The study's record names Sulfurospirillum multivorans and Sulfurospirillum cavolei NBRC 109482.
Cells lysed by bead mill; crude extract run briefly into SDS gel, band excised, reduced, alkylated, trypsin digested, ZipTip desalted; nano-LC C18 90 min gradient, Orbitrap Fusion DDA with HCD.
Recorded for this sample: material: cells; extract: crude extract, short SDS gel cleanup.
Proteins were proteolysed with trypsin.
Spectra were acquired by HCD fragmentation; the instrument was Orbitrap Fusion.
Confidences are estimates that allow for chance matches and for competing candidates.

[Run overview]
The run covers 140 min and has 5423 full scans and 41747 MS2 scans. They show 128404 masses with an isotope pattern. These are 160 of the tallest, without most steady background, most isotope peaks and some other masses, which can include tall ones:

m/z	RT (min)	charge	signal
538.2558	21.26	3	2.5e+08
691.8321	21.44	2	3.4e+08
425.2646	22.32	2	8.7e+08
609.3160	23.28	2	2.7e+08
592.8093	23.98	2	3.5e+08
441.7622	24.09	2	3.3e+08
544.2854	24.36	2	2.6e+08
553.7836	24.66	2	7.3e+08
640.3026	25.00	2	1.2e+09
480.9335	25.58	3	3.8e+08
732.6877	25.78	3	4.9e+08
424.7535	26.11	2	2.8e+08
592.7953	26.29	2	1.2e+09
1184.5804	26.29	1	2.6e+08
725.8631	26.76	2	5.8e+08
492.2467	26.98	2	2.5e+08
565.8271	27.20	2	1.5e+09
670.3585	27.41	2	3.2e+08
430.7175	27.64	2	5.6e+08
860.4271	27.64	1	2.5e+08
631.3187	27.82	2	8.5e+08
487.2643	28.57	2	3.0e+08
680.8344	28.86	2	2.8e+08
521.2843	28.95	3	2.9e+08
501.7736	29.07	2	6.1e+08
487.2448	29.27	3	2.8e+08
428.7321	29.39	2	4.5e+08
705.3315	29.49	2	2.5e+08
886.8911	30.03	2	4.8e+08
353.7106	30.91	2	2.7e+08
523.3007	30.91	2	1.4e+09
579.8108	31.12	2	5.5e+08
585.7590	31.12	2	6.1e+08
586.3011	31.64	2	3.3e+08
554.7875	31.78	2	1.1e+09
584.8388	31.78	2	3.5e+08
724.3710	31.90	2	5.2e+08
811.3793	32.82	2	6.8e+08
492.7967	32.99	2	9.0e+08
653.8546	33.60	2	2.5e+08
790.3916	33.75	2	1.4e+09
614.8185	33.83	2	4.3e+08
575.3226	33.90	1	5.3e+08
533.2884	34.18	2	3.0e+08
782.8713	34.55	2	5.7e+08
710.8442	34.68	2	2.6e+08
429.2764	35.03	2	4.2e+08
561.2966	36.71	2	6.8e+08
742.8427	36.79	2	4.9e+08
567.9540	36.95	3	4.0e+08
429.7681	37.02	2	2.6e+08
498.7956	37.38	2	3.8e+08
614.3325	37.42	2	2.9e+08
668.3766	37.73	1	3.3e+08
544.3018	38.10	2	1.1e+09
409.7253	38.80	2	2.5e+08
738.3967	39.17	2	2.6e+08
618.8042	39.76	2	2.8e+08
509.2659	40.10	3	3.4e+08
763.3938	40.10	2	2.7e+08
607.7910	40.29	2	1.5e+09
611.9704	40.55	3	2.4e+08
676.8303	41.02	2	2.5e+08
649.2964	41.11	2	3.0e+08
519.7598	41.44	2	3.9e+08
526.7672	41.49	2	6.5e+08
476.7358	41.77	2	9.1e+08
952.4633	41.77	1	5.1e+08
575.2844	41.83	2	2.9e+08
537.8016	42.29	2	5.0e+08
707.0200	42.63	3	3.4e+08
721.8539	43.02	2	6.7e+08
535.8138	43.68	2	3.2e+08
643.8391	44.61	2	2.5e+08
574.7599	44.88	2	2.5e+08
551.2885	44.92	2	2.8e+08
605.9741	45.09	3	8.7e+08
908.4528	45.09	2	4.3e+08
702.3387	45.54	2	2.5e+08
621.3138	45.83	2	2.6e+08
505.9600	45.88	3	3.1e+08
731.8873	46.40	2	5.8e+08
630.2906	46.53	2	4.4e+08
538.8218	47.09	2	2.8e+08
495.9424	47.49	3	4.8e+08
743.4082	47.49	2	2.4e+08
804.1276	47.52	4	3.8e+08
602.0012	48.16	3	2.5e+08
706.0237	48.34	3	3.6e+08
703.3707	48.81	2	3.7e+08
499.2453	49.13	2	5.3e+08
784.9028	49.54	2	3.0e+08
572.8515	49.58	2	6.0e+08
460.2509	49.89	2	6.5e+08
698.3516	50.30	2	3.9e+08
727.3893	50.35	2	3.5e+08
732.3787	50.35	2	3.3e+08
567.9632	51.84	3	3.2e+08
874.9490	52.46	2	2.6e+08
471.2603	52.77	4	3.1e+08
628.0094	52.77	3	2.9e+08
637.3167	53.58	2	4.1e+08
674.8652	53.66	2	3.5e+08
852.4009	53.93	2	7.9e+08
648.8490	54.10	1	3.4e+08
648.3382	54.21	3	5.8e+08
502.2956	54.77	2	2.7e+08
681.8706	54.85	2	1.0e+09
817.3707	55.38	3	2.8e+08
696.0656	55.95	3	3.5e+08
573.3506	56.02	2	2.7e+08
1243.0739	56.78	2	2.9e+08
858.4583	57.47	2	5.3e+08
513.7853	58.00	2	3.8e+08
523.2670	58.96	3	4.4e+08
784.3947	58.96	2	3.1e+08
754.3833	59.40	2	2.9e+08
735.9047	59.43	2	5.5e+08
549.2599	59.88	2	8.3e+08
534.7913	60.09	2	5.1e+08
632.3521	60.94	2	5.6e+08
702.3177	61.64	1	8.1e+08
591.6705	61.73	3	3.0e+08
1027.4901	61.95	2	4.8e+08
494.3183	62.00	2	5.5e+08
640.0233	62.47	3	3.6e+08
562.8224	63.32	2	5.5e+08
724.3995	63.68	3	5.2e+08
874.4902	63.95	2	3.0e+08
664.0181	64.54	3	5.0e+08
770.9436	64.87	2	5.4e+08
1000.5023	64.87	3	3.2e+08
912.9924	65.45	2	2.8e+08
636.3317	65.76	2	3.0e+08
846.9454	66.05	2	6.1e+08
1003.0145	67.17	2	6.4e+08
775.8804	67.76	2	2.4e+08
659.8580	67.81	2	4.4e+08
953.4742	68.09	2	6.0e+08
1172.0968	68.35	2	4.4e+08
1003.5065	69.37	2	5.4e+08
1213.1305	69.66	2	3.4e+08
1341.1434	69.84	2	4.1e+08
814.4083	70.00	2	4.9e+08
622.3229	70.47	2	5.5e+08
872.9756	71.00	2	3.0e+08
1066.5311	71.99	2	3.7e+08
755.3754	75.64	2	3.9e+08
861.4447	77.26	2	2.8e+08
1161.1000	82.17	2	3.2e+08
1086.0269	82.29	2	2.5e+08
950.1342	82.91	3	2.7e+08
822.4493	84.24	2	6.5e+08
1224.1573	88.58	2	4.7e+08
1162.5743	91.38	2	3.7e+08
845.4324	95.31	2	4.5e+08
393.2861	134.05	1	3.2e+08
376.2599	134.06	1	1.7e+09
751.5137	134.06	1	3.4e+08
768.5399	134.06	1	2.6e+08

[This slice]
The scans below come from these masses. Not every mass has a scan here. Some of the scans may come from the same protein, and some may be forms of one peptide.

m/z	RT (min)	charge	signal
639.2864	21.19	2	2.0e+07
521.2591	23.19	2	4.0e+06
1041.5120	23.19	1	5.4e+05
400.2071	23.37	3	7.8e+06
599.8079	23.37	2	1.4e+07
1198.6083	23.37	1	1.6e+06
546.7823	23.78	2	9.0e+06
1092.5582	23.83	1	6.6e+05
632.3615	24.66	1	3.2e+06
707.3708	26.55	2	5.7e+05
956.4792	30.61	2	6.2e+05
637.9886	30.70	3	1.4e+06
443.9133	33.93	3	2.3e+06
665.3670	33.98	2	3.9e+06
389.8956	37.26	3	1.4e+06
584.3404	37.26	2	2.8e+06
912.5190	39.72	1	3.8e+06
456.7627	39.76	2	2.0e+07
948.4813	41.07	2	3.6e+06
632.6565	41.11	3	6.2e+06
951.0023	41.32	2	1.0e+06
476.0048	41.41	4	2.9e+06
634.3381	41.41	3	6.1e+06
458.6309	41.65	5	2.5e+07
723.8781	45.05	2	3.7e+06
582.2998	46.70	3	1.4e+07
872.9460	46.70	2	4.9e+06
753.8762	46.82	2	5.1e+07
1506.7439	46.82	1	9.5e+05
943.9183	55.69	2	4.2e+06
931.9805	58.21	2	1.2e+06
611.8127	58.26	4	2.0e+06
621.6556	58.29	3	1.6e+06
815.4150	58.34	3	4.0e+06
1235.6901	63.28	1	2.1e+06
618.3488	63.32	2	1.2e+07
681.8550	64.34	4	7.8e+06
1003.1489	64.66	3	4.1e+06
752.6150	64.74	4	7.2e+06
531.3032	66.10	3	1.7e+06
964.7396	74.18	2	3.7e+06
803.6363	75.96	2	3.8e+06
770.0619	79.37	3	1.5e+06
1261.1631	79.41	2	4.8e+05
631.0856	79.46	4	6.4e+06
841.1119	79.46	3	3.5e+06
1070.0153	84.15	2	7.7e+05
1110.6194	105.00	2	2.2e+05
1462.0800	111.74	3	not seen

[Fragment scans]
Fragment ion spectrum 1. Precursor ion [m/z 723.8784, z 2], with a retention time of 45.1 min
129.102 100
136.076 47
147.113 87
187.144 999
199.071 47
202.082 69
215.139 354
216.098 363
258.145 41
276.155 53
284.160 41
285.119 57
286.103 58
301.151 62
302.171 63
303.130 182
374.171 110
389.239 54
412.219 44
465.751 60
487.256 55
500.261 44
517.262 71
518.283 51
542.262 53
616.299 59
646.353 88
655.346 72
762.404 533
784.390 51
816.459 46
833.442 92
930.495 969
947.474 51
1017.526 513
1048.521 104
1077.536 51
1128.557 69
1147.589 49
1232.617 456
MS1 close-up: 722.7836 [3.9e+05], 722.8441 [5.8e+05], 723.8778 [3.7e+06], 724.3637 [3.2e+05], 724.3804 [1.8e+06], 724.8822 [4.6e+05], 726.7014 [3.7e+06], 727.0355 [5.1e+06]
Fragment assignments:
147.113	y1
276.155	y2
389.239	y3
518.283	y4
762.404	y6
833.442	y7
930.495	y8
465.751	y8²⁺
1017.526	y9
1232.617	y11
215.139	b2
302.171	b3
517.262	b5
129.102	y1-H2O
258.145	y2-H2O
500.261	y9-H2O²⁺
1128.557	y10-NH3
284.160	b3-H2O
412.219	b4-H2O
187.144	a2
216.098	internal SQ
285.119	internal SQS-H2O
303.130	internal SQS
374.171	internal PFE
487.256	internal PFEI
542.262	internal PAPFE
616.299	internal PFEIE
655.346	internal PAPFEI
Proposed peptide: TISQSPAPFEIEK
Match confidence: 0.99

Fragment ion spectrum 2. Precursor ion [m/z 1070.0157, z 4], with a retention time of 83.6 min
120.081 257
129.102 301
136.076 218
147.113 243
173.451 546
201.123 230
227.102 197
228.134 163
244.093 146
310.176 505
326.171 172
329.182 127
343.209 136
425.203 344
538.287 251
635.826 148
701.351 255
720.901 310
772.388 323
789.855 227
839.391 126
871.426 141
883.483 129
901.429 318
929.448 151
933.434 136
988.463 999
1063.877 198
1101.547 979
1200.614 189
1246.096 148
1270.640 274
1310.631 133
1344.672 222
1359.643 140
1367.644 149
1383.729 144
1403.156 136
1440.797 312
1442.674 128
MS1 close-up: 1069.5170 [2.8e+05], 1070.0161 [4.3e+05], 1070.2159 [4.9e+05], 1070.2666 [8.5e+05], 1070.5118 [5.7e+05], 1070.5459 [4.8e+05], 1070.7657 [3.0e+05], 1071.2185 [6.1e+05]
Fragment assignments: no ion series assigned
Proposed peptide: no confident match

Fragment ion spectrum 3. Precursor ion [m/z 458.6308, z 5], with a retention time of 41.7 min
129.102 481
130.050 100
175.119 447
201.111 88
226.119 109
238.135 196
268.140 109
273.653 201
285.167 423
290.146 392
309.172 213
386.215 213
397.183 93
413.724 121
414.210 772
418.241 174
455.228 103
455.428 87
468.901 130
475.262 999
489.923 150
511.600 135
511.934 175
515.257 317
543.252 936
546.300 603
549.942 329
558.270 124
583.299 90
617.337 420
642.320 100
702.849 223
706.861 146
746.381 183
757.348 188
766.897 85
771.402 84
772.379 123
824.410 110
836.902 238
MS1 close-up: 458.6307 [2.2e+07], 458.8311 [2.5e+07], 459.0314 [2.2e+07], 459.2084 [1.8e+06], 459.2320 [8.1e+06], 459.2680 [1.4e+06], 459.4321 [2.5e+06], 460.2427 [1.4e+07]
Fragment assignments: no ion series assigned
Proposed peptide: not identified

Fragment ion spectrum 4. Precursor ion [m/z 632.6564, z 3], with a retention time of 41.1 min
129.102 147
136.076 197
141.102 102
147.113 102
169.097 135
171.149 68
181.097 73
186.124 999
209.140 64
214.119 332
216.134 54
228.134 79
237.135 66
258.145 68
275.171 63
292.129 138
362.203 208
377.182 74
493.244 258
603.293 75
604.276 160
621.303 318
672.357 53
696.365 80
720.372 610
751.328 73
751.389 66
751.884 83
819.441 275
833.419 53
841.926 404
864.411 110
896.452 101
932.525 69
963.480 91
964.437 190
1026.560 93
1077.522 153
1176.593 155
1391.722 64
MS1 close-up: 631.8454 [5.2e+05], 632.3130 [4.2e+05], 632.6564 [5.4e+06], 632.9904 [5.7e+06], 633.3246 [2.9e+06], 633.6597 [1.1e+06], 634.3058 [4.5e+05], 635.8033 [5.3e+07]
Fragment assignments:
147.113	y1
275.171	y2
362.203	y3
493.244	y4
621.303	y5
819.441	y7
932.525	y8
1391.722	y12
696.365	y12²⁺
841.926	y14²⁺
214.119	b2
377.182	b3
720.372	b6
964.437	b8
1077.522	b9
1176.593	b10
129.102	y1-H2O
258.145	y2-NH3
603.293	y5-H2O
604.276	y5-NH3
751.389	y13-H2O²⁺
751.884	y13-NH3²⁺
833.419	y14-NH3²⁺
186.124	a2
216.134	internal SK
228.134	internal VQ
292.129	internal YQ
136.076	immonium Y
Proposed peptide: NVYQSKDELVVQMSQK
Match confidence: 0.99

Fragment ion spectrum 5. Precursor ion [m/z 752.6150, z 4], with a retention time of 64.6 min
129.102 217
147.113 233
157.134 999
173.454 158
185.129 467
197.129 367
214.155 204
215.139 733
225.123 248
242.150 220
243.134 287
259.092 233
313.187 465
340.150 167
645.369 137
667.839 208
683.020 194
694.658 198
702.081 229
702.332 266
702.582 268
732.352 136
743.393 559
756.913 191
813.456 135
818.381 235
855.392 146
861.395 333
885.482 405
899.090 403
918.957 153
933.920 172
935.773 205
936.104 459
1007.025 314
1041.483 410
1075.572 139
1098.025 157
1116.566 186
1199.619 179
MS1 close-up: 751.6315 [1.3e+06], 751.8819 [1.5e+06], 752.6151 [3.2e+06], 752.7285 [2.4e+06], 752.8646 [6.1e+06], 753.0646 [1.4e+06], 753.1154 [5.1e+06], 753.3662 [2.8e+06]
Fragment assignments:
147.113	y1
645.369	y5
1116.566	y9
667.839	y11²⁺
933.920	y15²⁺
1041.483	y17²⁺
694.658	y17³⁺
1098.025	y18²⁺
732.352	y18³⁺
818.381	y20³⁺
861.395	y21³⁺
899.090	y22³⁺
185.129	b2
313.187	b3
129.102	y1-H2O
157.134	a2
214.155	internal LQ-CO
215.139	internal LE-CO
225.123	internal LE-H2O
242.150	internal LQ
243.134	internal LE
259.092	internal EE
Proposed peptide: ALQLEEEISKEQC[Carbamidomethyl]DFANDEINRLDK
Match confidence: 0.90

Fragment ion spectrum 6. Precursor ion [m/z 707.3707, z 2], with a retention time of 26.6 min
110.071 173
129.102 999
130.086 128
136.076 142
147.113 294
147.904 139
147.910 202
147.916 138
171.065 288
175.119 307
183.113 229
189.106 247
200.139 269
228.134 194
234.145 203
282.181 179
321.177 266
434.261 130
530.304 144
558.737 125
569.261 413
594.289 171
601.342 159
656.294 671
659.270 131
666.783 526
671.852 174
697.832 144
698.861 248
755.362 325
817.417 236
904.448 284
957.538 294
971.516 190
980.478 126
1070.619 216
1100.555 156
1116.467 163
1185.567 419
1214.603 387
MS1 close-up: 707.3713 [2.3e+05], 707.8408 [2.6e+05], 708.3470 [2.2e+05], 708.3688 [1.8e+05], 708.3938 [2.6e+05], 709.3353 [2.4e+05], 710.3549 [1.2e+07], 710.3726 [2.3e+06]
Fragment assignments:
147.113	y1
234.145	y2
321.177	y3
434.261	y4
971.516	y9
1100.555	y10
1214.603	y11
671.852	y12²⁺
200.139	b2
980.478	b9
129.102	y1-H2O
130.086	y1-NH3
183.113	b2-NH3
698.861	prec-NH3²⁺
110.071	immonium H
Proposed peptide: AKNEAH[Oxidation]LAELSSK
Match confidence: 0.70

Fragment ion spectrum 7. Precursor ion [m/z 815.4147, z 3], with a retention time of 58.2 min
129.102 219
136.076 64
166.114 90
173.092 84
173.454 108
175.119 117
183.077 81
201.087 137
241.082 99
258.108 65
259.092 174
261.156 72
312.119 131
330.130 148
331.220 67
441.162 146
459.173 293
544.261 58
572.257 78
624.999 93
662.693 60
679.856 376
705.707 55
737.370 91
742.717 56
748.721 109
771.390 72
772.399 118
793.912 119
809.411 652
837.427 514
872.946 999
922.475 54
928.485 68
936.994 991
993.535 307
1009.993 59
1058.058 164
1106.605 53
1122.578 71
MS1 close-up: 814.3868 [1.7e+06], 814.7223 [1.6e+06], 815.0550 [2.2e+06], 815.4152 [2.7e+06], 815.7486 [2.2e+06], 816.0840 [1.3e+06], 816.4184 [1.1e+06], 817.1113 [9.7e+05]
Fragment assignments:
175.119	y1
331.220	y2
166.114	y2²⁺
679.856	y11²⁺
737.370	y12²⁺
793.912	y13²⁺
837.427	y14²⁺
872.946	y15²⁺
936.994	y16²⁺
993.535	y17²⁺
1058.058	y18²⁺
705.707	y18³⁺
1122.578	y19²⁺
748.721	y19³⁺
772.399	y20³⁺
201.087	b2
330.130	b3
459.173	b4
572.257	b5
771.390	b7
183.077	b2-H2O
312.119	b3-H2O
441.162	b4-H2O
173.092	a2
544.261	a5
809.411	prec-H2O³⁺
241.082	internal EE-H2O
259.092	internal EE
Proposed peptide: EAEEIKASIDSQIQAIEEERR
Match confidence: 0.99

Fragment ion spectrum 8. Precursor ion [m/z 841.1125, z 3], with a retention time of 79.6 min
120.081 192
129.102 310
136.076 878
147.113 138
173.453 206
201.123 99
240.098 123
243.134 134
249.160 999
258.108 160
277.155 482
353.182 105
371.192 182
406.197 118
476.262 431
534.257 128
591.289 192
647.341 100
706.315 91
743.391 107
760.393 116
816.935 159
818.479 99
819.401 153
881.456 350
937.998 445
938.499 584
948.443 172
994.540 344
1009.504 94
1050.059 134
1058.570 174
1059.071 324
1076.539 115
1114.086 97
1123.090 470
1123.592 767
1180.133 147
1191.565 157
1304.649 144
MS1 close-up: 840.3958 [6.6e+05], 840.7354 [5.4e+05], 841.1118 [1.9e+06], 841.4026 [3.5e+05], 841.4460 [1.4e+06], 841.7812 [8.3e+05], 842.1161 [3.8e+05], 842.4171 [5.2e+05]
Fragment assignments:
476.262	y4
591.289	y5
706.315	y6
819.401	y7
948.443	y8
1076.539	y9
1191.565	y10
1304.649	y11
760.393	y13²⁺
816.935	y14²⁺
881.456	y15²⁺
937.998	y16²⁺
994.540	y17²⁺
1058.570	y18²⁺
1123.090	y19²⁺
277.155	b2
406.197	b3
534.257	b4
647.341	b5
1050.059	y18-NH3²⁺
1114.086	y19-H2O²⁺
249.160	a2
201.123	internal LS
240.098	internal EQ-H2O
243.134	internal LE
258.108	internal EQ
353.182	internal LEQ-H2O
371.192	internal LEQ
120.081	immonium F
136.076	immonium Y
938.499	y16²⁺ isotope
1059.071	y18²⁺ isotope
1123.592	y19²⁺ isotope
Proposed peptide: YLEQLIELSKLDKEIDDFGPR
Match confidence: 0.99

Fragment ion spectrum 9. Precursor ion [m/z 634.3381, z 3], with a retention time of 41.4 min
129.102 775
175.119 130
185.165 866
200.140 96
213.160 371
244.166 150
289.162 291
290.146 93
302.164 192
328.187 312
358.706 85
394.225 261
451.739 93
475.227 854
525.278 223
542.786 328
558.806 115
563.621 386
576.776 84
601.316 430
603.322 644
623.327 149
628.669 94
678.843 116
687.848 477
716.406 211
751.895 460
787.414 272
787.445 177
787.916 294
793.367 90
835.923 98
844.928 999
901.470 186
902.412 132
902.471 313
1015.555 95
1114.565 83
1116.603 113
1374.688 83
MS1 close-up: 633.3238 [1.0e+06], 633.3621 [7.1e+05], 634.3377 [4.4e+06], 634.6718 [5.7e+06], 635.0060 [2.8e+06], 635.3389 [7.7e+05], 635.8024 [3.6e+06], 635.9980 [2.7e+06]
Fragment assignments:
175.119	y1
289.162	y2
475.227	y4
603.322	y5
302.164	y5²⁺
716.406	y6
358.706	y6²⁺
787.445	y7
394.225	y7²⁺
902.471	y8
451.739	y8²⁺
1015.555	y9
1116.603	y10
558.806	y10²⁺
623.327	y11²⁺
1374.688	y12
687.848	y12²⁺
751.895	y13²⁺
787.414	y14²⁺
525.278	y14³⁺
844.928	y15²⁺
563.621	y15³⁺
901.470	y16²⁺
601.316	y16³⁺
213.160	b2
328.187	b3
1114.565	b10
678.843	y12-H2O²⁺
835.923	y15-H2O²⁺
185.165	a2
628.669	prec-NH3³⁺
200.140	internal AK
787.916	y14²⁺ isotope
Proposed peptide: VLDAKEETLDALKGENR
Match confidence: 0.99

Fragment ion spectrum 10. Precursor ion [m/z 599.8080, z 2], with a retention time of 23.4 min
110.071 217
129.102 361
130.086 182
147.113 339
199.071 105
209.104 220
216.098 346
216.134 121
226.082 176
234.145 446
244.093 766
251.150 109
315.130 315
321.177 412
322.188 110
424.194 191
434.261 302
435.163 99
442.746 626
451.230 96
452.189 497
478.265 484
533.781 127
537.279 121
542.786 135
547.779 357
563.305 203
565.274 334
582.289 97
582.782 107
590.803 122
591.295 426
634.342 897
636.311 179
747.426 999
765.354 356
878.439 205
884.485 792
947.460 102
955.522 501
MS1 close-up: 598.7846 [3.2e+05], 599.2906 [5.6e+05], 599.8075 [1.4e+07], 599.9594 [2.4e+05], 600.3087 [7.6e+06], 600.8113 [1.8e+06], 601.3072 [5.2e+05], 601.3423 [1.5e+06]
Fragment assignments:
147.113	y1
234.145	y2
321.177	y3
434.261	y4
563.305	y5
634.342	y6
747.426	y7
884.485	y8
442.746	y8²⁺
955.522	y9
478.265	y9²⁺
542.786	y10²⁺
244.093	b2
315.130	b3
452.189	b4
565.274	b5
636.311	b6
765.354	b7
878.439	b8
129.102	y1-H2O
130.086	y1-NH3
216.134	y2-H2O
533.781	y10-H2O²⁺
226.082	b2-H2O
435.163	b4-NH3
947.460	b9-H2O
216.098	a2
424.194	a4
537.279	a5
590.803	prec-H2O²⁺
591.295	prec-NH3²⁺
209.104	internal AH
251.150	internal HL
322.188	internal AHL
451.230	internal EAHL
110.071	immonium H
Proposed peptide: NEAHLAELSSK
Match confidence: 0.99

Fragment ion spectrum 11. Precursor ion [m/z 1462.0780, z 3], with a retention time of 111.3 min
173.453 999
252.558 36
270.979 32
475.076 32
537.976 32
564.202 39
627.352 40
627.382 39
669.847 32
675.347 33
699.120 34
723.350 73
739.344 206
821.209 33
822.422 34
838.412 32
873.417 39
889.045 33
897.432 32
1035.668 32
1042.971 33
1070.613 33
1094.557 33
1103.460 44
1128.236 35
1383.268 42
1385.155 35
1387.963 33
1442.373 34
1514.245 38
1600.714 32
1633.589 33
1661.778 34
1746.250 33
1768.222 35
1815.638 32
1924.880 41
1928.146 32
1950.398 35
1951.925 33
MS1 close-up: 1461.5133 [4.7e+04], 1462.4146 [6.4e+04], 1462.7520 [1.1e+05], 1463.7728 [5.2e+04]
Fragment assignments: no ion series assigned
Proposed peptide: not identified

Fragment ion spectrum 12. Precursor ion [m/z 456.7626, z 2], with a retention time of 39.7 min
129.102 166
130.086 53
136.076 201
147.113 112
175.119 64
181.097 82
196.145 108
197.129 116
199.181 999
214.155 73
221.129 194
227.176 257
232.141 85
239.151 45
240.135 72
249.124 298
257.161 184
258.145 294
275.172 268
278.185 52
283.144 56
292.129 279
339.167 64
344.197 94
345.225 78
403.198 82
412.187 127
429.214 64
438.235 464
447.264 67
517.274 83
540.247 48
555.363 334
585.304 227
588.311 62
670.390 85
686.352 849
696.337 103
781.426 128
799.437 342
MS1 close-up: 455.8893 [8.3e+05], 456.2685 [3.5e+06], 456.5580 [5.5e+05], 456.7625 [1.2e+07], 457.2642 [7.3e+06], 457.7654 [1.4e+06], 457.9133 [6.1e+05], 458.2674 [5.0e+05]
Fragment assignments:
147.113	y1
275.172	y2
438.235	y3
585.304	y4
686.352	y5
799.437	y6
227.176	b2
129.102	y1-H2O
130.086	y1-NH3
257.161	y2-H2O
258.145	y2-NH3
781.426	y6-H2O
199.181	a2
221.129	internal TF-CO
249.124	internal TF
292.129	internal YQ
412.187	internal TFY
540.247	internal TFYQ
136.076	immonium Y
Proposed peptide: ILTFYQK
Match confidence: 0.99

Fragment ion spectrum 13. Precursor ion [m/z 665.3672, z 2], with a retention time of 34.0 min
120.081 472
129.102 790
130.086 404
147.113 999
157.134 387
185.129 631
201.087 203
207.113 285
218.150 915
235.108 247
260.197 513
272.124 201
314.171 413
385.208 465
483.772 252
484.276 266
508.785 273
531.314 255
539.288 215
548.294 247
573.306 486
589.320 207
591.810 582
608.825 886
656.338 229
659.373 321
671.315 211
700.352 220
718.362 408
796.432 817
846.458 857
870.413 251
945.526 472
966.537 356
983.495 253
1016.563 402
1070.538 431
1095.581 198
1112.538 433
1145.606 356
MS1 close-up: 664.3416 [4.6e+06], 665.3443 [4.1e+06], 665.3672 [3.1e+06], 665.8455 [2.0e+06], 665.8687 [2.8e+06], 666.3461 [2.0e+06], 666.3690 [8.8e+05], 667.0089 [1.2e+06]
Fragment assignments:
147.113	y1
260.197	y2
589.320	y5
718.362	y6
846.458	y7
945.526	y8
1016.563	y9
508.785	y9²⁺
1145.606	y10
573.306	y10²⁺
608.825	y11²⁺
185.129	b2
314.171	b3
385.208	b4
484.276	b5
1070.538	b10
129.102	y1-H2O
130.086	y1-NH3
700.352	y6-H2O
157.134	a2
201.087	internal AE
272.124	internal AEA
Proposed peptide: IAEAVKEAEEIK
Match confidence: 0.99
Further peaks fit a co-eluting peptide: FSEGLHQALEAK (2+, m/z 665.34): y2 218.150, b2 235.108, y5 531.314, y6 659.373, b6 671.315, y7 796.432, b8 870.413, y9 966.537, b9 983.495, y10 1095.581, b10 1112.538

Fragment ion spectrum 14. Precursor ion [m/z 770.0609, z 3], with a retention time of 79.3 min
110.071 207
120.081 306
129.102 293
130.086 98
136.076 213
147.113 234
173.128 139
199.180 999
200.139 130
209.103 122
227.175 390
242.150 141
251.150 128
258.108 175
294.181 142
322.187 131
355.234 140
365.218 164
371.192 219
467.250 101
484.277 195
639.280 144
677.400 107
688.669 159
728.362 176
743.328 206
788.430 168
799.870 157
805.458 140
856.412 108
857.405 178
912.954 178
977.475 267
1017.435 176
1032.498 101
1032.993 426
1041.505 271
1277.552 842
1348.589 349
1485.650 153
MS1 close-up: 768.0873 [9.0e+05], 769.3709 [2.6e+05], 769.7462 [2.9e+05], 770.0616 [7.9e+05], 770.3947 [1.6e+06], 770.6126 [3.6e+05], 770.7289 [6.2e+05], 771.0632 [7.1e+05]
Fragment assignments:
147.113	y1
294.181	y2
365.218	y3
728.362	y6
857.405	y7
1017.435	y8
1277.552	y10
639.280	y10²⁺
1348.589	y11
1485.650	y12
743.328	y12²⁺
799.870	y13²⁺
856.412	y14²⁺
912.954	y15²⁺
977.475	y16²⁺
1041.505	y17²⁺
227.175	b2
355.234	b3
484.277	b4
129.102	y1-H2O
130.086	y1-NH3
1032.498	y17-H2O²⁺
1032.993	y17-NH3²⁺
467.250	b4-NH3
199.180	a2
209.103	internal HA
242.150	internal LQ
251.150	internal LH
258.108	internal QE
322.187	internal LHA
371.192	internal LQE
110.071	immonium H
120.081	immonium F
136.076	immonium Y
Proposed peptide: LLQELILHAPYC[Carbamidomethyl]ETFDAFK
Match confidence: 0.99

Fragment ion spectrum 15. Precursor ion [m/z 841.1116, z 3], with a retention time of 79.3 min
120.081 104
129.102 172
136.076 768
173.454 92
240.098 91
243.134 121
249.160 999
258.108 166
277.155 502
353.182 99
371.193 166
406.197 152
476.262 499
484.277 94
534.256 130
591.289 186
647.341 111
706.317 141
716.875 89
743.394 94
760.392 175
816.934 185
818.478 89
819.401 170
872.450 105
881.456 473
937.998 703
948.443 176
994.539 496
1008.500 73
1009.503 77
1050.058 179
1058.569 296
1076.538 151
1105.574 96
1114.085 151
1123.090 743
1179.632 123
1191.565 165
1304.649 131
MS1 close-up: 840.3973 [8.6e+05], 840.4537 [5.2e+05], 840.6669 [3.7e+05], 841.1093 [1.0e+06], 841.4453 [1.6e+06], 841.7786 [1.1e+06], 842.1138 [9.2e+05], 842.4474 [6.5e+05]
The same precursor as scan 8 and at about the same time. Recurring here: scan 8's y11, y13²⁺, y14²⁺, y15²⁺, y16²⁺, y17²⁺, y18²⁺ and y19²⁺.
Fragment assignments:
476.262	y4
591.289	y5
706.317	y6
819.401	y7
948.443	y8
1076.538	y9
1191.565	y10
1304.649	y11
716.875	y12²⁺
760.392	y13²⁺
816.934	y14²⁺
881.456	y15²⁺
937.998	y16²⁺
994.539	y17²⁺
1058.569	y18²⁺
1123.090	y19²⁺
1179.632	y20²⁺
277.155	b2
406.197	b3
534.256	b4
647.341	b5
1050.058	y18-NH3²⁺
1114.085	y19-H2O²⁺
743.394	b6-NH3
249.160	a2
240.098	internal EQ-H2O
243.134	internal LE
258.108	internal EQ
353.182	internal LEQ-H2O
371.193	internal LEQ
484.277	internal LEQL
120.081	immonium F
136.076	immonium Y
Proposed peptide: YLEQLIELSKLDKEIDDFGPR
Match confidence: 0.99

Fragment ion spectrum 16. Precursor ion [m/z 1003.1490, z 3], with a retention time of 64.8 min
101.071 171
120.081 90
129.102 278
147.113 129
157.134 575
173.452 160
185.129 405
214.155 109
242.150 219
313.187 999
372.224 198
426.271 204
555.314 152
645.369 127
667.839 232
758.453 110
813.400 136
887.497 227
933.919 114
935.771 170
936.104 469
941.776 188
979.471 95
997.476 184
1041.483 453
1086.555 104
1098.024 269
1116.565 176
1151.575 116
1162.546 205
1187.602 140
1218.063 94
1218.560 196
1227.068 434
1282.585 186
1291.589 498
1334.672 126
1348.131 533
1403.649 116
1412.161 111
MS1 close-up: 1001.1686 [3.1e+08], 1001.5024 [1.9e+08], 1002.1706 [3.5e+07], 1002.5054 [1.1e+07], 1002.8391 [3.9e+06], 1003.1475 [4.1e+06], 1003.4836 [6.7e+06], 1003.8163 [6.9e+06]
The same neutral mass as scan 5, in a different charge state and at about the same time. The peaks in common include that scan's b3, y1, y5, y9, y11²⁺, y15²⁺, y17²⁺ and y18²⁺.
Fragment assignments:
147.113	y1
645.369	y5
758.453	y6
887.497	y7
1116.565	y9
1187.602	y10
1334.672	y11
667.839	y11²⁺
933.919	y15²⁺
1041.483	y17²⁺
1098.024	y18²⁺
1162.546	y19²⁺
1227.068	y20²⁺
1291.589	y21²⁺
1348.131	y22²⁺
1412.161	y23²⁺
941.776	y23³⁺
979.471	y24³⁺
185.129	b2
313.187	b3
426.271	b4
555.314	b5
813.400	b7
129.102	y1-H2O
1218.063	y20-H2O²⁺
1218.560	y20-NH3²⁺
1282.585	y21-H2O²⁺
1403.649	y23-NH3²⁺
157.134	a2
997.476	prec-NH3³⁺
214.155	internal LQ-CO
242.150	internal LQ
101.071	immonium Q
120.081	immonium F
Proposed peptide: ALQLEEEISKEQC[Carbamidomethyl]DFANDEINRLDK
Match confidence: 0.99

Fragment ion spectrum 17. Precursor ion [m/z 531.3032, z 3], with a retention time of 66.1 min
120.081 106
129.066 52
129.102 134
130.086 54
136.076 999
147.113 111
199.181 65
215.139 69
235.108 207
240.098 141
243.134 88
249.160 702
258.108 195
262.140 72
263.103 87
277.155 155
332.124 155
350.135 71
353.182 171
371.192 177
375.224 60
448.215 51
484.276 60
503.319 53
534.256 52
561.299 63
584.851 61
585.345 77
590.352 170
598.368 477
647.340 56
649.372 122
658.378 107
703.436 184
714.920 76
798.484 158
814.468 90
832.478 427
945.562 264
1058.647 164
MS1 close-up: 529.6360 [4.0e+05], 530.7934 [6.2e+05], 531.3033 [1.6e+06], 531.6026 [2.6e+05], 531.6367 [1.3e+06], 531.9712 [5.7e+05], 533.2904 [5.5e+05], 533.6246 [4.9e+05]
Relative to scan 15, this peptide measures about 929.43 Da lighter. Recurring here: that scan's b2, b4 and b5. Shifted by that mass, divided by the ion's charge: that scan's y9 to 147.113 (y1 here), y10 to 262.140 (y2 here), y11 to 375.224 (y3 here), y19²⁺ to 658.378 (y11²⁺ here), y20²⁺ to 714.920 (y12²⁺ here).
Fragment assignments:
147.113	y1
262.140	y2
375.224	y3
503.319	y4
590.352	y5
703.436	y6
832.478	y7
945.562	y8
1058.647	y9
658.378	y11²⁺
714.920	y12²⁺
277.155	b2
534.256	b4
647.340	b5
129.102	y1-H2O
130.086	y1-NH3
814.468	y7-H2O
584.851	y10-H2O²⁺
585.345	y10-NH3²⁺
649.372	y11-H2O²⁺
249.160	a2
215.139	internal LE-CO
240.098	internal EQ-H2O
243.134	internal LE
258.108	internal EQ
353.182	internal LEQ-H2O
371.192	internal LEQ
484.276	internal LEQL
136.076	immonium Y
Proposed peptide: YLEQLIELSKLDK
Match confidence: 0.99

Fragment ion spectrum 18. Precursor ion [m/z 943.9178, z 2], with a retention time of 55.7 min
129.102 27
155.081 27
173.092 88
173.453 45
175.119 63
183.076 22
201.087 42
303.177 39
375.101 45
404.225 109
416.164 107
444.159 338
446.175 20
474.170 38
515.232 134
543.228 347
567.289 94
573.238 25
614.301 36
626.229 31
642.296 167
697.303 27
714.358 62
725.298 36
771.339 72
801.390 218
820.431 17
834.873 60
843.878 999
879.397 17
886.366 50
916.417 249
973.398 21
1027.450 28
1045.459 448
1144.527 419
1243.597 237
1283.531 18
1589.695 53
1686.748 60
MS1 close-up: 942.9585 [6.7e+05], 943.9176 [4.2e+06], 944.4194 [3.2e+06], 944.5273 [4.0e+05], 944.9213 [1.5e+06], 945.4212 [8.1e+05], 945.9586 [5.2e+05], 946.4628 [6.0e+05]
Fragment assignments: no ion series assigned
Proposed peptide: no confident match

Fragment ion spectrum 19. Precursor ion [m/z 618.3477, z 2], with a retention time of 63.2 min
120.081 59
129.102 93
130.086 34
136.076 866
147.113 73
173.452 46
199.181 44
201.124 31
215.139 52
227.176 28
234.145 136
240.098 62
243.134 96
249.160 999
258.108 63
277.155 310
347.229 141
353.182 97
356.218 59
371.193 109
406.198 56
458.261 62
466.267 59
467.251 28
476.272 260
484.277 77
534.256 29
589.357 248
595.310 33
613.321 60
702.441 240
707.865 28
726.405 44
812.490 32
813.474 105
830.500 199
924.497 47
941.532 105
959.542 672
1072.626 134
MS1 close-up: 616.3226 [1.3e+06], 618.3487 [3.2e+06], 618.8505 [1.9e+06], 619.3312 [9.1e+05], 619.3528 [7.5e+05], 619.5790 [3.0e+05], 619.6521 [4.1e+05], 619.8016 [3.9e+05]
Compared with scan 17, the neutral mass is about 356.21 Da lighter. Shared peaks include scan 17's b2, b4 and y1. Moved by the same mass: scan 17's y5 to 234.145 (y2 here), y6 to 347.229 (y3 here), y7 to 476.272 (y4 here), y8 to 589.357 (y5 here), y9 to 702.441 (y6 here).
Fragment assignments:
147.113	y1
234.145	y2
347.229	y3
476.272	y4
589.357	y5
702.441	y6
830.500	y7
959.542	y8
1072.626	y9
277.155	b2
406.198	b3
534.256	b4
129.102	y1-H2O
130.086	y1-NH3
458.261	y4-H2O
812.490	y7-H2O
813.474	y7-NH3
941.532	y8-H2O
249.160	a2
199.181	internal LI-CO
201.124	internal LS
215.139	internal LE-CO
227.176	internal LI
240.098	internal EQ-H2O
243.134	internal LE
258.108	internal EQ
353.182	internal LEQ-H2O
356.218	internal LIE
371.193	internal LEQ
484.277	internal LEQL
136.076	immonium Y
Proposed peptide: YLEQLIELSK
Match confidence: 0.99

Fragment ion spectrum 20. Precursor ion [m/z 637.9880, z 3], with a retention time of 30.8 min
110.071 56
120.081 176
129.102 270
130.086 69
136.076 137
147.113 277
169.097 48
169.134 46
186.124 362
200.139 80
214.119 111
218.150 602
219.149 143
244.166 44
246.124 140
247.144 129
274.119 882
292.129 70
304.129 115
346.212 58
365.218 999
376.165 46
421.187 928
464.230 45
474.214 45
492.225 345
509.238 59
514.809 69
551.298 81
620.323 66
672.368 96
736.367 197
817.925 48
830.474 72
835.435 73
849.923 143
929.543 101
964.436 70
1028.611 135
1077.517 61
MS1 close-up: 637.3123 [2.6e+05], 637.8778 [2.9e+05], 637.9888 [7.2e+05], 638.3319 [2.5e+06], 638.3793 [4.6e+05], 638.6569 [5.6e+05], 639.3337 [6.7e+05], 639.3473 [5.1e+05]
Against scan 4, this peptide measures about 15.99 Da heavier. Recurring here: that scan's b2, b8, b9 and y1. Shifted by that mass, divided by the ion's charge: that scan's y4 to 509.238, y7 to 835.435, y14²⁺ to 849.923.
Fragment assignments:
147.113	y1
509.238	y4
736.367	y6
835.435	y7
849.923	y14²⁺
214.119	b2
964.436	b8
1077.517	b9
129.102	y1-H2O
130.086	y1-NH3
672.368	y6-CH4SO
817.925	y14-CH4SO²⁺
186.124	a2
136.076	immonium Y
Proposed peptide: NVYQSKDELVVQM[Oxidation]SQK
Match confidence: 0.90

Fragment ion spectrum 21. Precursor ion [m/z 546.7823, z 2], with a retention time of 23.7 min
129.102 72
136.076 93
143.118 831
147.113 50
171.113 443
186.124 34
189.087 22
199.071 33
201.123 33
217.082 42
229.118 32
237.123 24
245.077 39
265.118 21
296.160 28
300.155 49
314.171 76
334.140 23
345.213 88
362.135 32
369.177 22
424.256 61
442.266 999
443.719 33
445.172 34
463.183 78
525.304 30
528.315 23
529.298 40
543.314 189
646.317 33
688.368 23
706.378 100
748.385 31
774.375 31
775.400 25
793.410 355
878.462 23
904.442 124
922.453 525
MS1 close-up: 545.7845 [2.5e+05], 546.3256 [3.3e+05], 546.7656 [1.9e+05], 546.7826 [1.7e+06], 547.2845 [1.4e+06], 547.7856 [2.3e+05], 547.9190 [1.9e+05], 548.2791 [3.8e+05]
Fragment assignments:
147.113	y1
345.213	y3
442.266	y4
543.314	y5
706.378	y6
793.410	y7
922.453	y8
171.113	b2
300.155	b3
129.102	y1-H2O
424.256	y4-H2O
525.304	y5-H2O
688.368	y6-H2O
775.400	y7-H2O
904.442	y8-H2O
369.177	b4-H2O
143.118	a2
189.087	internal ES-CO
199.071	internal ES-H2O
201.123	internal VE-CO
217.082	internal ES
229.118	internal VE
237.123	internal YT-CO
265.118	internal YT
296.160	internal TPP
136.076	immonium Y
Proposed peptide: AVESYTPPTK
Match confidence: 0.99

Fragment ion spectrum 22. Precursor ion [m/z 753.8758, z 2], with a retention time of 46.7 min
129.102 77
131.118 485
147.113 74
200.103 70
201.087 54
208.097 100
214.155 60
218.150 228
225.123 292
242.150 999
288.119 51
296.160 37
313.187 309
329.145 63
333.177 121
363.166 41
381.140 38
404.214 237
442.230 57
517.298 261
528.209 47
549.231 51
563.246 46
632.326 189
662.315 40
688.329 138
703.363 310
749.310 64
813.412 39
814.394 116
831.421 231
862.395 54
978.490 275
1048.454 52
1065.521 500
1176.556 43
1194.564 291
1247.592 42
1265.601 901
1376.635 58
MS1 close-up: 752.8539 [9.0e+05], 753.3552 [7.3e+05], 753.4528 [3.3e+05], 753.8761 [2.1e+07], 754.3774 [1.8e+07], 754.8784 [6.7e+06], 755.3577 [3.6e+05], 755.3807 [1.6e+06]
Fragment assignments:
147.113	y1
218.150	y2
333.177	y3
404.214	y4
517.298	y5
632.326	y6
703.363	y7
831.421	y8
978.490	y9
1065.521	y10
1194.564	y11
1265.601	y12
242.150	b2
313.187	b3
442.230	b4
129.102	y1-H2O
813.412	y8-H2O
814.394	y8-NH3
1176.556	y11-H2O
1247.592	y12-H2O
1376.635	y13-NH3
688.329	y13-H2O²⁺
225.123	b2-NH3
296.160	b3-NH3
214.155	a2
200.103	internal QA
201.087	internal AE
288.119	internal AES
329.145	internal QAE
363.166	internal SFQ
Proposed peptide: LQAESFQADIADAK
Match confidence: 0.99

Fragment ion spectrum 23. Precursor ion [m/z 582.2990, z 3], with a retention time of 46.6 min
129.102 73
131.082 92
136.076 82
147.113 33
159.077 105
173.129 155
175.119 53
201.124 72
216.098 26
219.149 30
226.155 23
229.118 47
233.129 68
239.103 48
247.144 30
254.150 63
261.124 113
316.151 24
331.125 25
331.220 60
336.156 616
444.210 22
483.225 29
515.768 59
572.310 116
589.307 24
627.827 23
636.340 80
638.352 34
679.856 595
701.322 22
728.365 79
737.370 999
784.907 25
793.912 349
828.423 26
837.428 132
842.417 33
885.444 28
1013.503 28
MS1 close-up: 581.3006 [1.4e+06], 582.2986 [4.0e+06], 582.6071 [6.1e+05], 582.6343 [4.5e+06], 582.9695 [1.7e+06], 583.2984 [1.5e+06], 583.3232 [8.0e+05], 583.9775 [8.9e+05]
Against scan 7, this peptide measures about 699.35 Da lighter. The peaks in common include scan 7's y1, y2, y11²⁺, y12²⁺, y13²⁺ and y14²⁺.
Fragment assignments:
175.119	y1
331.220	y2
589.307	y4
515.768	y8²⁺
572.310	y9²⁺
636.340	y10²⁺
679.856	y11²⁺
737.370	y12²⁺
793.912	y13²⁺
837.428	y14²⁺
159.077	b2
701.322	y5-NH3
885.444	y7-NH3
1013.503	y8-NH3
627.827	y10-NH3²⁺
728.365	y12-H2O²⁺
784.907	y13-H2O²⁺
828.423	y14-H2O²⁺
254.150	b3-H2O
131.082	a2
173.129	internal SI-CO
201.124	internal SI
216.098	internal SQ
229.118	internal ID
316.151	internal SID
331.125	internal DSQ
444.210	internal IDSQ
Proposed peptide: ASIDSQIQAIEEERR
Match confidence: 0.99

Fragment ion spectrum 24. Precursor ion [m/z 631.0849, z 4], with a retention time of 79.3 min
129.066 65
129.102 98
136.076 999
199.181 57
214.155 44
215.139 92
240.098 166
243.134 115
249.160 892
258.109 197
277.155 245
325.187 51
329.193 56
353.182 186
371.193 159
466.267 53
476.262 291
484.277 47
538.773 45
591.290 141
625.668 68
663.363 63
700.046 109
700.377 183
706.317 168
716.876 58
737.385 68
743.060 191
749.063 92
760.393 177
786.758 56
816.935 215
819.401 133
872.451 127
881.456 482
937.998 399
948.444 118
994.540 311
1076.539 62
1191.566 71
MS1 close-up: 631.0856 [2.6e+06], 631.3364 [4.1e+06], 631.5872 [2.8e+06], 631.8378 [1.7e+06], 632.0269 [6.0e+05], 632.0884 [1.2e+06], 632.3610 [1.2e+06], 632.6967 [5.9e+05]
The same neutral mass as scan 15, in a different charge state and at about the same time. Recurring here: that scan's y9, y10, y12²⁺, y13²⁺, y14²⁺, y15²⁺, y16²⁺ and y17²⁺.
Fragment assignments:
329.193	y3
476.262	y4
591.290	y5
706.317	y6
819.401	y7
948.444	y8
1076.539	y9
538.773	y9²⁺
1191.566	y10
716.876	y12²⁺
760.393	y13²⁺
816.935	y14²⁺
881.456	y15²⁺
937.998	y16²⁺
625.668	y16³⁺
994.540	y17²⁺
663.363	y17³⁺
749.063	y19³⁺
786.758	y20³⁺
277.155	b2
249.160	a2
215.139	internal LE-CO
240.098	internal EQ-H2O
243.134	internal LE
258.109	internal EQ
353.182	internal LEQ-H2O
371.193	internal LEQ
484.277	internal LEQL
136.076	immonium Y
Proposed peptide: YLEQLIELSKLDKEIDDFGPR
Match confidence: 0.99

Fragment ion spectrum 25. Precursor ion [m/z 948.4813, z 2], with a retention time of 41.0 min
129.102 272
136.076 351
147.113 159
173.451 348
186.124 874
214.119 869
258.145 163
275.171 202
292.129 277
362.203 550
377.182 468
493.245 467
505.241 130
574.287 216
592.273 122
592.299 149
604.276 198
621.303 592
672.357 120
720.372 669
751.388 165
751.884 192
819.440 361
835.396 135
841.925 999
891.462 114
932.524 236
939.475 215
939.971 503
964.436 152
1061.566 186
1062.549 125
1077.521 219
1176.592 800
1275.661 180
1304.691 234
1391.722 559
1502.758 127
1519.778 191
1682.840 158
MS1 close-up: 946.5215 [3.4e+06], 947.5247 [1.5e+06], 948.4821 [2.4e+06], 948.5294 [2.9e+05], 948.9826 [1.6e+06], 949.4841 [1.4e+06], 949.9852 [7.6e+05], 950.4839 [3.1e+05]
The same neutral mass as scan 4, at another charge and at about the same time. The peaks in common include that scan's y2, y3, y4, y5, y7, y8, y12 and y14²⁺.
Fragment assignments:
147.113	y1
275.171	y2
362.203	y3
493.245	y4
621.303	y5
819.440	y7
932.524	y8
1061.566	y9
1304.691	y11
1391.722	y12
1519.778	y13
1682.840	y14
841.925	y14²⁺
891.462	y15²⁺
214.119	b2
377.182	b3
505.241	b4
592.273	b5
720.372	b6
835.396	b7
964.436	b8
1077.521	b9
1176.592	b10
1275.661	b11
129.102	y1-H2O
258.145	y2-NH3
604.276	y5-NH3
1502.758	y13-NH3
751.388	y13-H2O²⁺
751.884	y13-NH3²⁺
186.124	a2
939.475	prec-H2O²⁺
939.971	prec-NH3²⁺
292.129	internal YQ
136.076	immonium Y
Proposed peptide: NVYQSKDELVVQMSQK
Match confidence: 0.99

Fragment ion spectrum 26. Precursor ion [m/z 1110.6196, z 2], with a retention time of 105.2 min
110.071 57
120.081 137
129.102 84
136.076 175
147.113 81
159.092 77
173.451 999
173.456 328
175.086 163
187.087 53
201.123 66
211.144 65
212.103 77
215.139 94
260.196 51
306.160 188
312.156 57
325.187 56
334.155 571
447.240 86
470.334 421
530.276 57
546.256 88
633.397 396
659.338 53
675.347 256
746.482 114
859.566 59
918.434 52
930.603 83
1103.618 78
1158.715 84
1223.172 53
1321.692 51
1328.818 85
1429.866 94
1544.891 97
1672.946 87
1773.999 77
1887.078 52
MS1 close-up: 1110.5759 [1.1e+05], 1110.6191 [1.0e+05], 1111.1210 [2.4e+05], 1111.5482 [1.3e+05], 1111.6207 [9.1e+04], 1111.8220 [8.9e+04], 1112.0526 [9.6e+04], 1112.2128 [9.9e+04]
Fragment assignments:
147.113	y1
260.196	y2
470.334	y4
633.397	y5
746.482	y6
859.566	y7
930.603	y8
1158.715	y10
1328.818	y12
1429.866	y13
1544.891	y14
1672.946	y16
1773.999	y17
1887.078	y18
334.155	b2
447.240	b3
129.102	y1-H2O
530.276	b4-H2O
306.160	a2
211.144	internal PL
215.139	internal LT
120.081	immonium F
136.076	immonium Y
159.092	immonium W
Proposed peptide: FWLTGADTGLDLALIYPLIK
Match confidence: 0.99

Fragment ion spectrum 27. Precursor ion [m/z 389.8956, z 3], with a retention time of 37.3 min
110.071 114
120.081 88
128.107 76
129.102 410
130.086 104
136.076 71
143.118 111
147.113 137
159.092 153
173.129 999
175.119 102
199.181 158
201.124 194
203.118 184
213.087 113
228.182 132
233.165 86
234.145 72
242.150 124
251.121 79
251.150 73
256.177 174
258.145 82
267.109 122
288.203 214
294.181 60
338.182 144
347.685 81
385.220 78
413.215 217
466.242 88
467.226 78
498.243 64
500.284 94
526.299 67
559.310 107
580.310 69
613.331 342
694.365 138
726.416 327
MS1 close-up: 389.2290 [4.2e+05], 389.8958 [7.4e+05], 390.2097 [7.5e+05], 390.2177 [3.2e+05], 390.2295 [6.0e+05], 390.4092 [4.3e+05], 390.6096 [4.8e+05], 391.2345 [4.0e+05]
Fragment assignments:
147.113	y1
413.215	y3
526.299	y4
613.331	y5
726.416	y6
201.124	b2
258.145	b3
129.102	y1-H2O
130.086	y1-NH3
173.129	a2
242.150	internal GAI
251.150	internal LH
267.109	internal HE
338.182	internal SLH
467.226	internal SLHE
110.071	immonium H
Proposed peptide: TVGAILSLHEK
Match confidence: 0.99

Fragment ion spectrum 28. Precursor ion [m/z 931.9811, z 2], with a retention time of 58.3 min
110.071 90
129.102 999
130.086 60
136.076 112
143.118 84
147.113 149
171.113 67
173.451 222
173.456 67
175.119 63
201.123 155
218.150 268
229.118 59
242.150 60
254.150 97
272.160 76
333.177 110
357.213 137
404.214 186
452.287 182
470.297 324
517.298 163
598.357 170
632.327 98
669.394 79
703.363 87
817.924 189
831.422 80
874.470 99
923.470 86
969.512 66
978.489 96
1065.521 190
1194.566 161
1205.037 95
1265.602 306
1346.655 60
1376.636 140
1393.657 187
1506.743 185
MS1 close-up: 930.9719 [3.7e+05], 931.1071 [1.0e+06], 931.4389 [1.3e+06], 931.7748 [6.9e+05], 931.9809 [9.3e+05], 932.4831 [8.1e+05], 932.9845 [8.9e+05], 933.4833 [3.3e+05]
Compared with scan 22, this peptide measures about 356.21 Da heavier. The peaks in common include scan 22's y5, y6, y7, y8, y9, y10, y11 and y12. Shifted by that mass: scan 22's b2 to 598.357 (b5 here), b3 to 669.394 (b6 here).
Fragment assignments:
147.113	y1
218.150	y2
333.177	y3
404.214	y4
517.298	y5
632.327	y6
703.363	y7
831.422	y8
978.489	y9
1065.521	y10
1194.566	y11
1265.602	y12
1393.657	y13
1506.743	y14
817.924	y15²⁺
874.470	y16²⁺
229.118	b2
357.213	b3
470.297	b4
598.357	b5
669.394	b6
1346.655	b12
129.102	y1-H2O
130.086	y1-NH3
1376.636	y13-NH3
452.287	b4-H2O
201.123	a2
923.470	prec-NH3²⁺
242.150	internal LQ
Proposed peptide: DLKLQAESFQADIADAK
Match confidence: 0.99

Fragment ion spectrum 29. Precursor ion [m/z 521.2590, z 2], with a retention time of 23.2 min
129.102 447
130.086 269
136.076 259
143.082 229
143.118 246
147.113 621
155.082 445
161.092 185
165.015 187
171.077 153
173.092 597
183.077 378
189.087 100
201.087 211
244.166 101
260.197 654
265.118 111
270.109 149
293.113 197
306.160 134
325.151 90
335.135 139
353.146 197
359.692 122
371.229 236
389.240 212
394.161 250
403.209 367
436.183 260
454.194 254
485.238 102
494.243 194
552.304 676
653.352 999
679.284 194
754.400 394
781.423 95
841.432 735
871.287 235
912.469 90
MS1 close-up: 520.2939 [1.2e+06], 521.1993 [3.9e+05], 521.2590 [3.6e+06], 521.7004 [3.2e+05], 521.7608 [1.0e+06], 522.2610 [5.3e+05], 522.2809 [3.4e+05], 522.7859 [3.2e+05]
Fragment assignments:
147.113	y1
260.197	y2
389.240	y3
552.304	y4
653.352	y5
754.400	y6
841.432	y7
912.469	y8
201.087	b2
129.102	y1-H2O
130.086	y1-NH3
371.229	y3-H2O
183.077	b2-H2O
270.109	b3-H2O
173.092	a2
161.092	internal ST-CO
171.077	internal ST-H2O
189.087	internal ST
265.118	internal TY
293.113	internal YE
394.161	internal TYE
136.076	immonium Y
Proposed peptide: EASTTYEIK
Match confidence: 0.99

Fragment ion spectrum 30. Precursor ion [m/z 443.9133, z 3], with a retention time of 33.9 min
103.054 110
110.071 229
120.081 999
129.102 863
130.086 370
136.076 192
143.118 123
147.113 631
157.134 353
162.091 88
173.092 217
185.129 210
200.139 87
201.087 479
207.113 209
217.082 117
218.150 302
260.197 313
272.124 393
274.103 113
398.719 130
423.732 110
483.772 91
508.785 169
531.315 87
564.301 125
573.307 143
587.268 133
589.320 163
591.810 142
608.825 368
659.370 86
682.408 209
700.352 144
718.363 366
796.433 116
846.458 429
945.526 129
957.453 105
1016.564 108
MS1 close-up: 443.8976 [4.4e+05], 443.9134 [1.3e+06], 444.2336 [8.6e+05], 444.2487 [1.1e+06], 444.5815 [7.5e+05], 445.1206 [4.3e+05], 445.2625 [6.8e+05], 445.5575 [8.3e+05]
The same neutral mass as scan 13, at another charge and at about the same time. The peaks in common include scan 13's y5, y6, y7, y8, y9, y9²⁺, y10²⁺ and y11²⁺.
Fragment assignments:
147.113	y1
260.197	y2
589.320	y5
718.363	y6
846.458	y7
423.732	y7²⁺
945.526	y8
1016.564	y9
508.785	y9²⁺
573.307	y10²⁺
608.825	y11²⁺
185.129	b2
129.102	y1-H2O
130.086	y1-NH3
700.352	y6-H2O
564.301	y10-H2O²⁺
157.134	a2
173.092	internal AE-CO
201.087	internal AE
272.124	internal AEA
Proposed peptide: IAEAVKEAEEIK
Match confidence: 0.99

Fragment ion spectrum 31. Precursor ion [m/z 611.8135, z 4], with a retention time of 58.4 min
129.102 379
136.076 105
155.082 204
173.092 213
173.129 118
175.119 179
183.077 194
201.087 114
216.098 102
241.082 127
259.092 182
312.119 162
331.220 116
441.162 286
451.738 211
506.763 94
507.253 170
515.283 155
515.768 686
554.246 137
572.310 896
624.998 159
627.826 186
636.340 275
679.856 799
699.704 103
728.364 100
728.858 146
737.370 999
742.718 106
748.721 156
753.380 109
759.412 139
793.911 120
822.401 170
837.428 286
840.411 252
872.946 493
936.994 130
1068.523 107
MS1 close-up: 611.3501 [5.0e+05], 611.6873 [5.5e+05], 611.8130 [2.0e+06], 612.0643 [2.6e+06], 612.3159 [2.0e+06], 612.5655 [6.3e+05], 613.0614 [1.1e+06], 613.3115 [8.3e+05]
Same neutral mass as scan 7, at another charge and at about the same time. Shared peaks include scan 7's y2, y11²⁺, y12²⁺, y13²⁺, y14²⁺, y15²⁺, y16²⁺ and y19³⁺.
Fragment assignments:
175.119	y1
331.220	y2
451.738	y7²⁺
515.768	y8²⁺
572.310	y9²⁺
636.340	y10²⁺
679.856	y11²⁺
737.370	y12²⁺
793.911	y13²⁺
837.428	y14²⁺
872.946	y15²⁺
936.994	y16²⁺
624.998	y16³⁺
748.721	y19³⁺
201.087	b2
506.763	y8-H2O²⁺
507.253	y8-NH3²⁺
627.826	y10-NH3²⁺
728.364	y12-H2O²⁺
728.858	y12-NH3²⁺
183.077	b2-H2O
312.119	b3-H2O
441.162	b4-H2O
554.246	b5-H2O
753.380	b7-H2O
840.411	b8-H2O
1068.523	b10-H2O
173.092	a2
216.098	internal SQ
241.082	internal EE-H2O
259.092	internal EE
Proposed peptide: EAEEIKASIDSQIQAIEEERR
Match confidence: 0.99

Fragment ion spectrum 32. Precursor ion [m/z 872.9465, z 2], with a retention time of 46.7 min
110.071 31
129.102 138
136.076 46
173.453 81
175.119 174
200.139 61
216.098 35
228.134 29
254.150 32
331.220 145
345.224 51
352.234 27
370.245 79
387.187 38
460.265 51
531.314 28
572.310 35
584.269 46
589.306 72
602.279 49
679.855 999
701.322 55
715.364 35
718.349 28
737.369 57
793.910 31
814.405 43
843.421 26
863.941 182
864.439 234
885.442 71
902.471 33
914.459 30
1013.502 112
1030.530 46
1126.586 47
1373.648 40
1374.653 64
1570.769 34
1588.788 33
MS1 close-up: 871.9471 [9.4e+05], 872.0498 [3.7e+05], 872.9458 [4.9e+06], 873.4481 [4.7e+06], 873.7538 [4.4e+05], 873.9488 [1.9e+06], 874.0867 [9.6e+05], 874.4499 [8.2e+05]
Same neutral mass as scan 23, at another charge and at about the same time. Recurring here: that scan's y1, y2, y4, y9²⁺, y11²⁺, y12²⁺ and y13²⁺.
Fragment assignments:
175.119	y1
331.220	y2
460.265	y3
589.306	y4
718.349	y5
902.471	y7
1030.530	y8
572.310	y9²⁺
679.855	y11²⁺
737.369	y12²⁺
793.910	y13²⁺
387.187	b4
602.279	b6
715.364	b7
843.421	b8
914.459	b9
1570.769	b14
701.322	y5-NH3
814.405	y6-NH3
885.442	y7-NH3
1013.502	y8-NH3
1126.586	y9-NH3
254.150	b3-H2O
584.269	b6-H2O
863.941	prec-H2O²⁺
864.439	prec-NH3²⁺
216.098	internal SQ
Proposed peptide: ASIDSQIQAIEEERR
Match confidence: 0.99

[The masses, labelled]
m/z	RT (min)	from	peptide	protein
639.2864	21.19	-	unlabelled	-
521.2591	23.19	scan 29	EASTTYEIK	gltX1
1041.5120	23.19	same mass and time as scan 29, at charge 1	EASTTYEIK	gltX1
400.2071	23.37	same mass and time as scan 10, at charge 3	NEAHLAELSSK	C4-type zinc ribbon domain-containing protein (A0AA86APM3)
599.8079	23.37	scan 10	NEAHLAELSSK	C4-type zinc ribbon domain-containing protein (A0AA86APM3)
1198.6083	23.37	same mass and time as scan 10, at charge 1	NEAHLAELSSK	C4-type zinc ribbon domain-containing protein (A0AA86APM3)
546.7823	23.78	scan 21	AVESYTPPTK	DUF3972 domain-containing protein (A0AA86AMH4)
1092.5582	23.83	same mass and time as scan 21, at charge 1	AVESYTPPTK	DUF3972 domain-containing protein (A0AA86AMH4)
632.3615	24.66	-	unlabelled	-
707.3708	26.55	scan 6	AKNEAH[Oxidation]LAELSSK (uncertain)	C4-type zinc ribbon domain-containing protein (A0AA86APM3), if the peptide is right
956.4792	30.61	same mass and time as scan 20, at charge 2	NVYQSKDELVVQM[Oxidation]SQK	C4-type zinc ribbon domain-containing protein (A0AA86APM3)
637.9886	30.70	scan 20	NVYQSKDELVVQM[Oxidation]SQK	C4-type zinc ribbon domain-containing protein (A0AA86APM3)
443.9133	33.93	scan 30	IAEAVKEAEEIK	C4-type zinc ribbon domain-containing protein (A0AA86APM3)
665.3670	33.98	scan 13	IAEAVKEAEEIK	C4-type zinc ribbon domain-containing protein (A0AA86APM3)
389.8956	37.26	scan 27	TVGAILSLHEK	DUF3972 domain-containing protein (A0AA86AMH4)
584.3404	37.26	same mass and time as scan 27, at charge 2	TVGAILSLHEK	DUF3972 domain-containing protein (A0AA86AMH4)
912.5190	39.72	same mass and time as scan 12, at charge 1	ILTFYQK	C4-type zinc ribbon domain-containing protein (A0AA86APM3)
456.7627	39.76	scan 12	ILTFYQK	C4-type zinc ribbon domain-containing protein (A0AA86APM3)
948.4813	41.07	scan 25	NVYQSKDELVVQMSQK	C4-type zinc ribbon domain-containing protein (A0AA86APM3)
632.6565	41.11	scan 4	NVYQSKDELVVQMSQK	C4-type zinc ribbon domain-containing protein (A0AA86APM3)
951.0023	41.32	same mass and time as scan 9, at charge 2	VLDAKEETLDALKGENR	DUF3972 domain-containing protein (A0AA86AMH4)
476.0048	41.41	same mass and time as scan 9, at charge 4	VLDAKEETLDALKGENR	DUF3972 domain-containing protein (A0AA86AMH4)
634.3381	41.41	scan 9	VLDAKEETLDALKGENR	DUF3972 domain-containing protein (A0AA86AMH4)
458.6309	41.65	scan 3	unlabelled	-
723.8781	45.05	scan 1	TISQSPAPFEIEK	gltX1
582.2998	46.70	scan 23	ASIDSQIQAIEEERR	C4-type zinc ribbon domain-containing protein (A0AA86APM3)
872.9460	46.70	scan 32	ASIDSQIQAIEEERR	C4-type zinc ribbon domain-containing protein (A0AA86APM3)
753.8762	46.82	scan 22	LQAESFQADIADAK	C4-type zinc ribbon domain-containing protein (A0AA86APM3)
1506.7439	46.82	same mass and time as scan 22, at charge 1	LQAESFQADIADAK	C4-type zinc ribbon domain-containing protein (A0AA86APM3)
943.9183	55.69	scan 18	unlabelled	-
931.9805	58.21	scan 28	DLKLQAESFQADIADAK	C4-type zinc ribbon domain-containing protein (A0AA86APM3)
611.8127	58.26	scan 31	EAEEIKASIDSQIQAIEEERR	C4-type zinc ribbon domain-containing protein (A0AA86APM3)
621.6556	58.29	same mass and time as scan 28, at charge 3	DLKLQAESFQADIADAK	C4-type zinc ribbon domain-containing protein (A0AA86APM3)
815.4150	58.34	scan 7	EAEEIKASIDSQIQAIEEERR	C4-type zinc ribbon domain-containing protein (A0AA86APM3)
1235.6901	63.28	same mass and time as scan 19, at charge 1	YLEQLIELSK	C4-type zinc ribbon domain-containing protein (A0AA86APM3)
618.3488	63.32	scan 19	YLEQLIELSK	C4-type zinc ribbon domain-containing protein (A0AA86APM3)
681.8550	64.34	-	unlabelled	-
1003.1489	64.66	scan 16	ALQLEEEISKEQC[Carbamidomethyl]DFANDEINRLDK	C4-type zinc ribbon domain-containing protein (A0AA86APM3)
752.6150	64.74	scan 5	ALQLEEEISKEQC[Carbamidomethyl]DFANDEINRLDK	C4-type zinc ribbon domain-containing protein (A0AA86APM3)
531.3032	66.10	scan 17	YLEQLIELSKLDK	C4-type zinc ribbon domain-containing protein (A0AA86APM3)
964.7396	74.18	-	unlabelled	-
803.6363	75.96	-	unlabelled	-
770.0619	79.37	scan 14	LLQELILHAPYC[Carbamidomethyl]ETFDAFK	gltX1
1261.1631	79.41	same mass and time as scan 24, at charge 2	YLEQLIELSKLDKEIDDFGPR	C4-type zinc ribbon domain-containing protein (A0AA86APM3)
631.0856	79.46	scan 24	YLEQLIELSKLDKEIDDFGPR	C4-type zinc ribbon domain-containing protein (A0AA86APM3)
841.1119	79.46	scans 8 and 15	YLEQLIELSKLDKEIDDFGPR	C4-type zinc ribbon domain-containing protein (A0AA86APM3)
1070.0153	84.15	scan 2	unlabelled	-
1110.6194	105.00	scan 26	FWLTGADTGLDLALIYPLIK	gltX1
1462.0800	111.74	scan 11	unlabelled	-

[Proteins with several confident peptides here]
- Scans 1, 14, 26 and 29: 4 peptides of Glutamate--tRNA ligase (gltX1, A0AA86DXL7). These scans cover residues 246-258, 296-304, 326-344 and 364-383 of its 391 residues.
- Scans 4, 5, 7, 8, 10, 12, 13, 15, 16, 17, 19, 20, 22, 23, 24, 25, 28, 30, 31 and 32: 12 peptides of C4-type zinc ribbon domain-containing protein (SMUL_2294, A0AA86APM3). These scans cover residues 4-24, 41-57, 63-73, 92-116 and 132-181 of its 240 residues. Scan 6 may belong here too.
- Scans 9, 21 and 27: 3 peptides of DUF3972 domain-containing protein (SMUL_2297, A0AA86AMH4). These scans cover residues 78-105 and 153-162 of its 162 residues.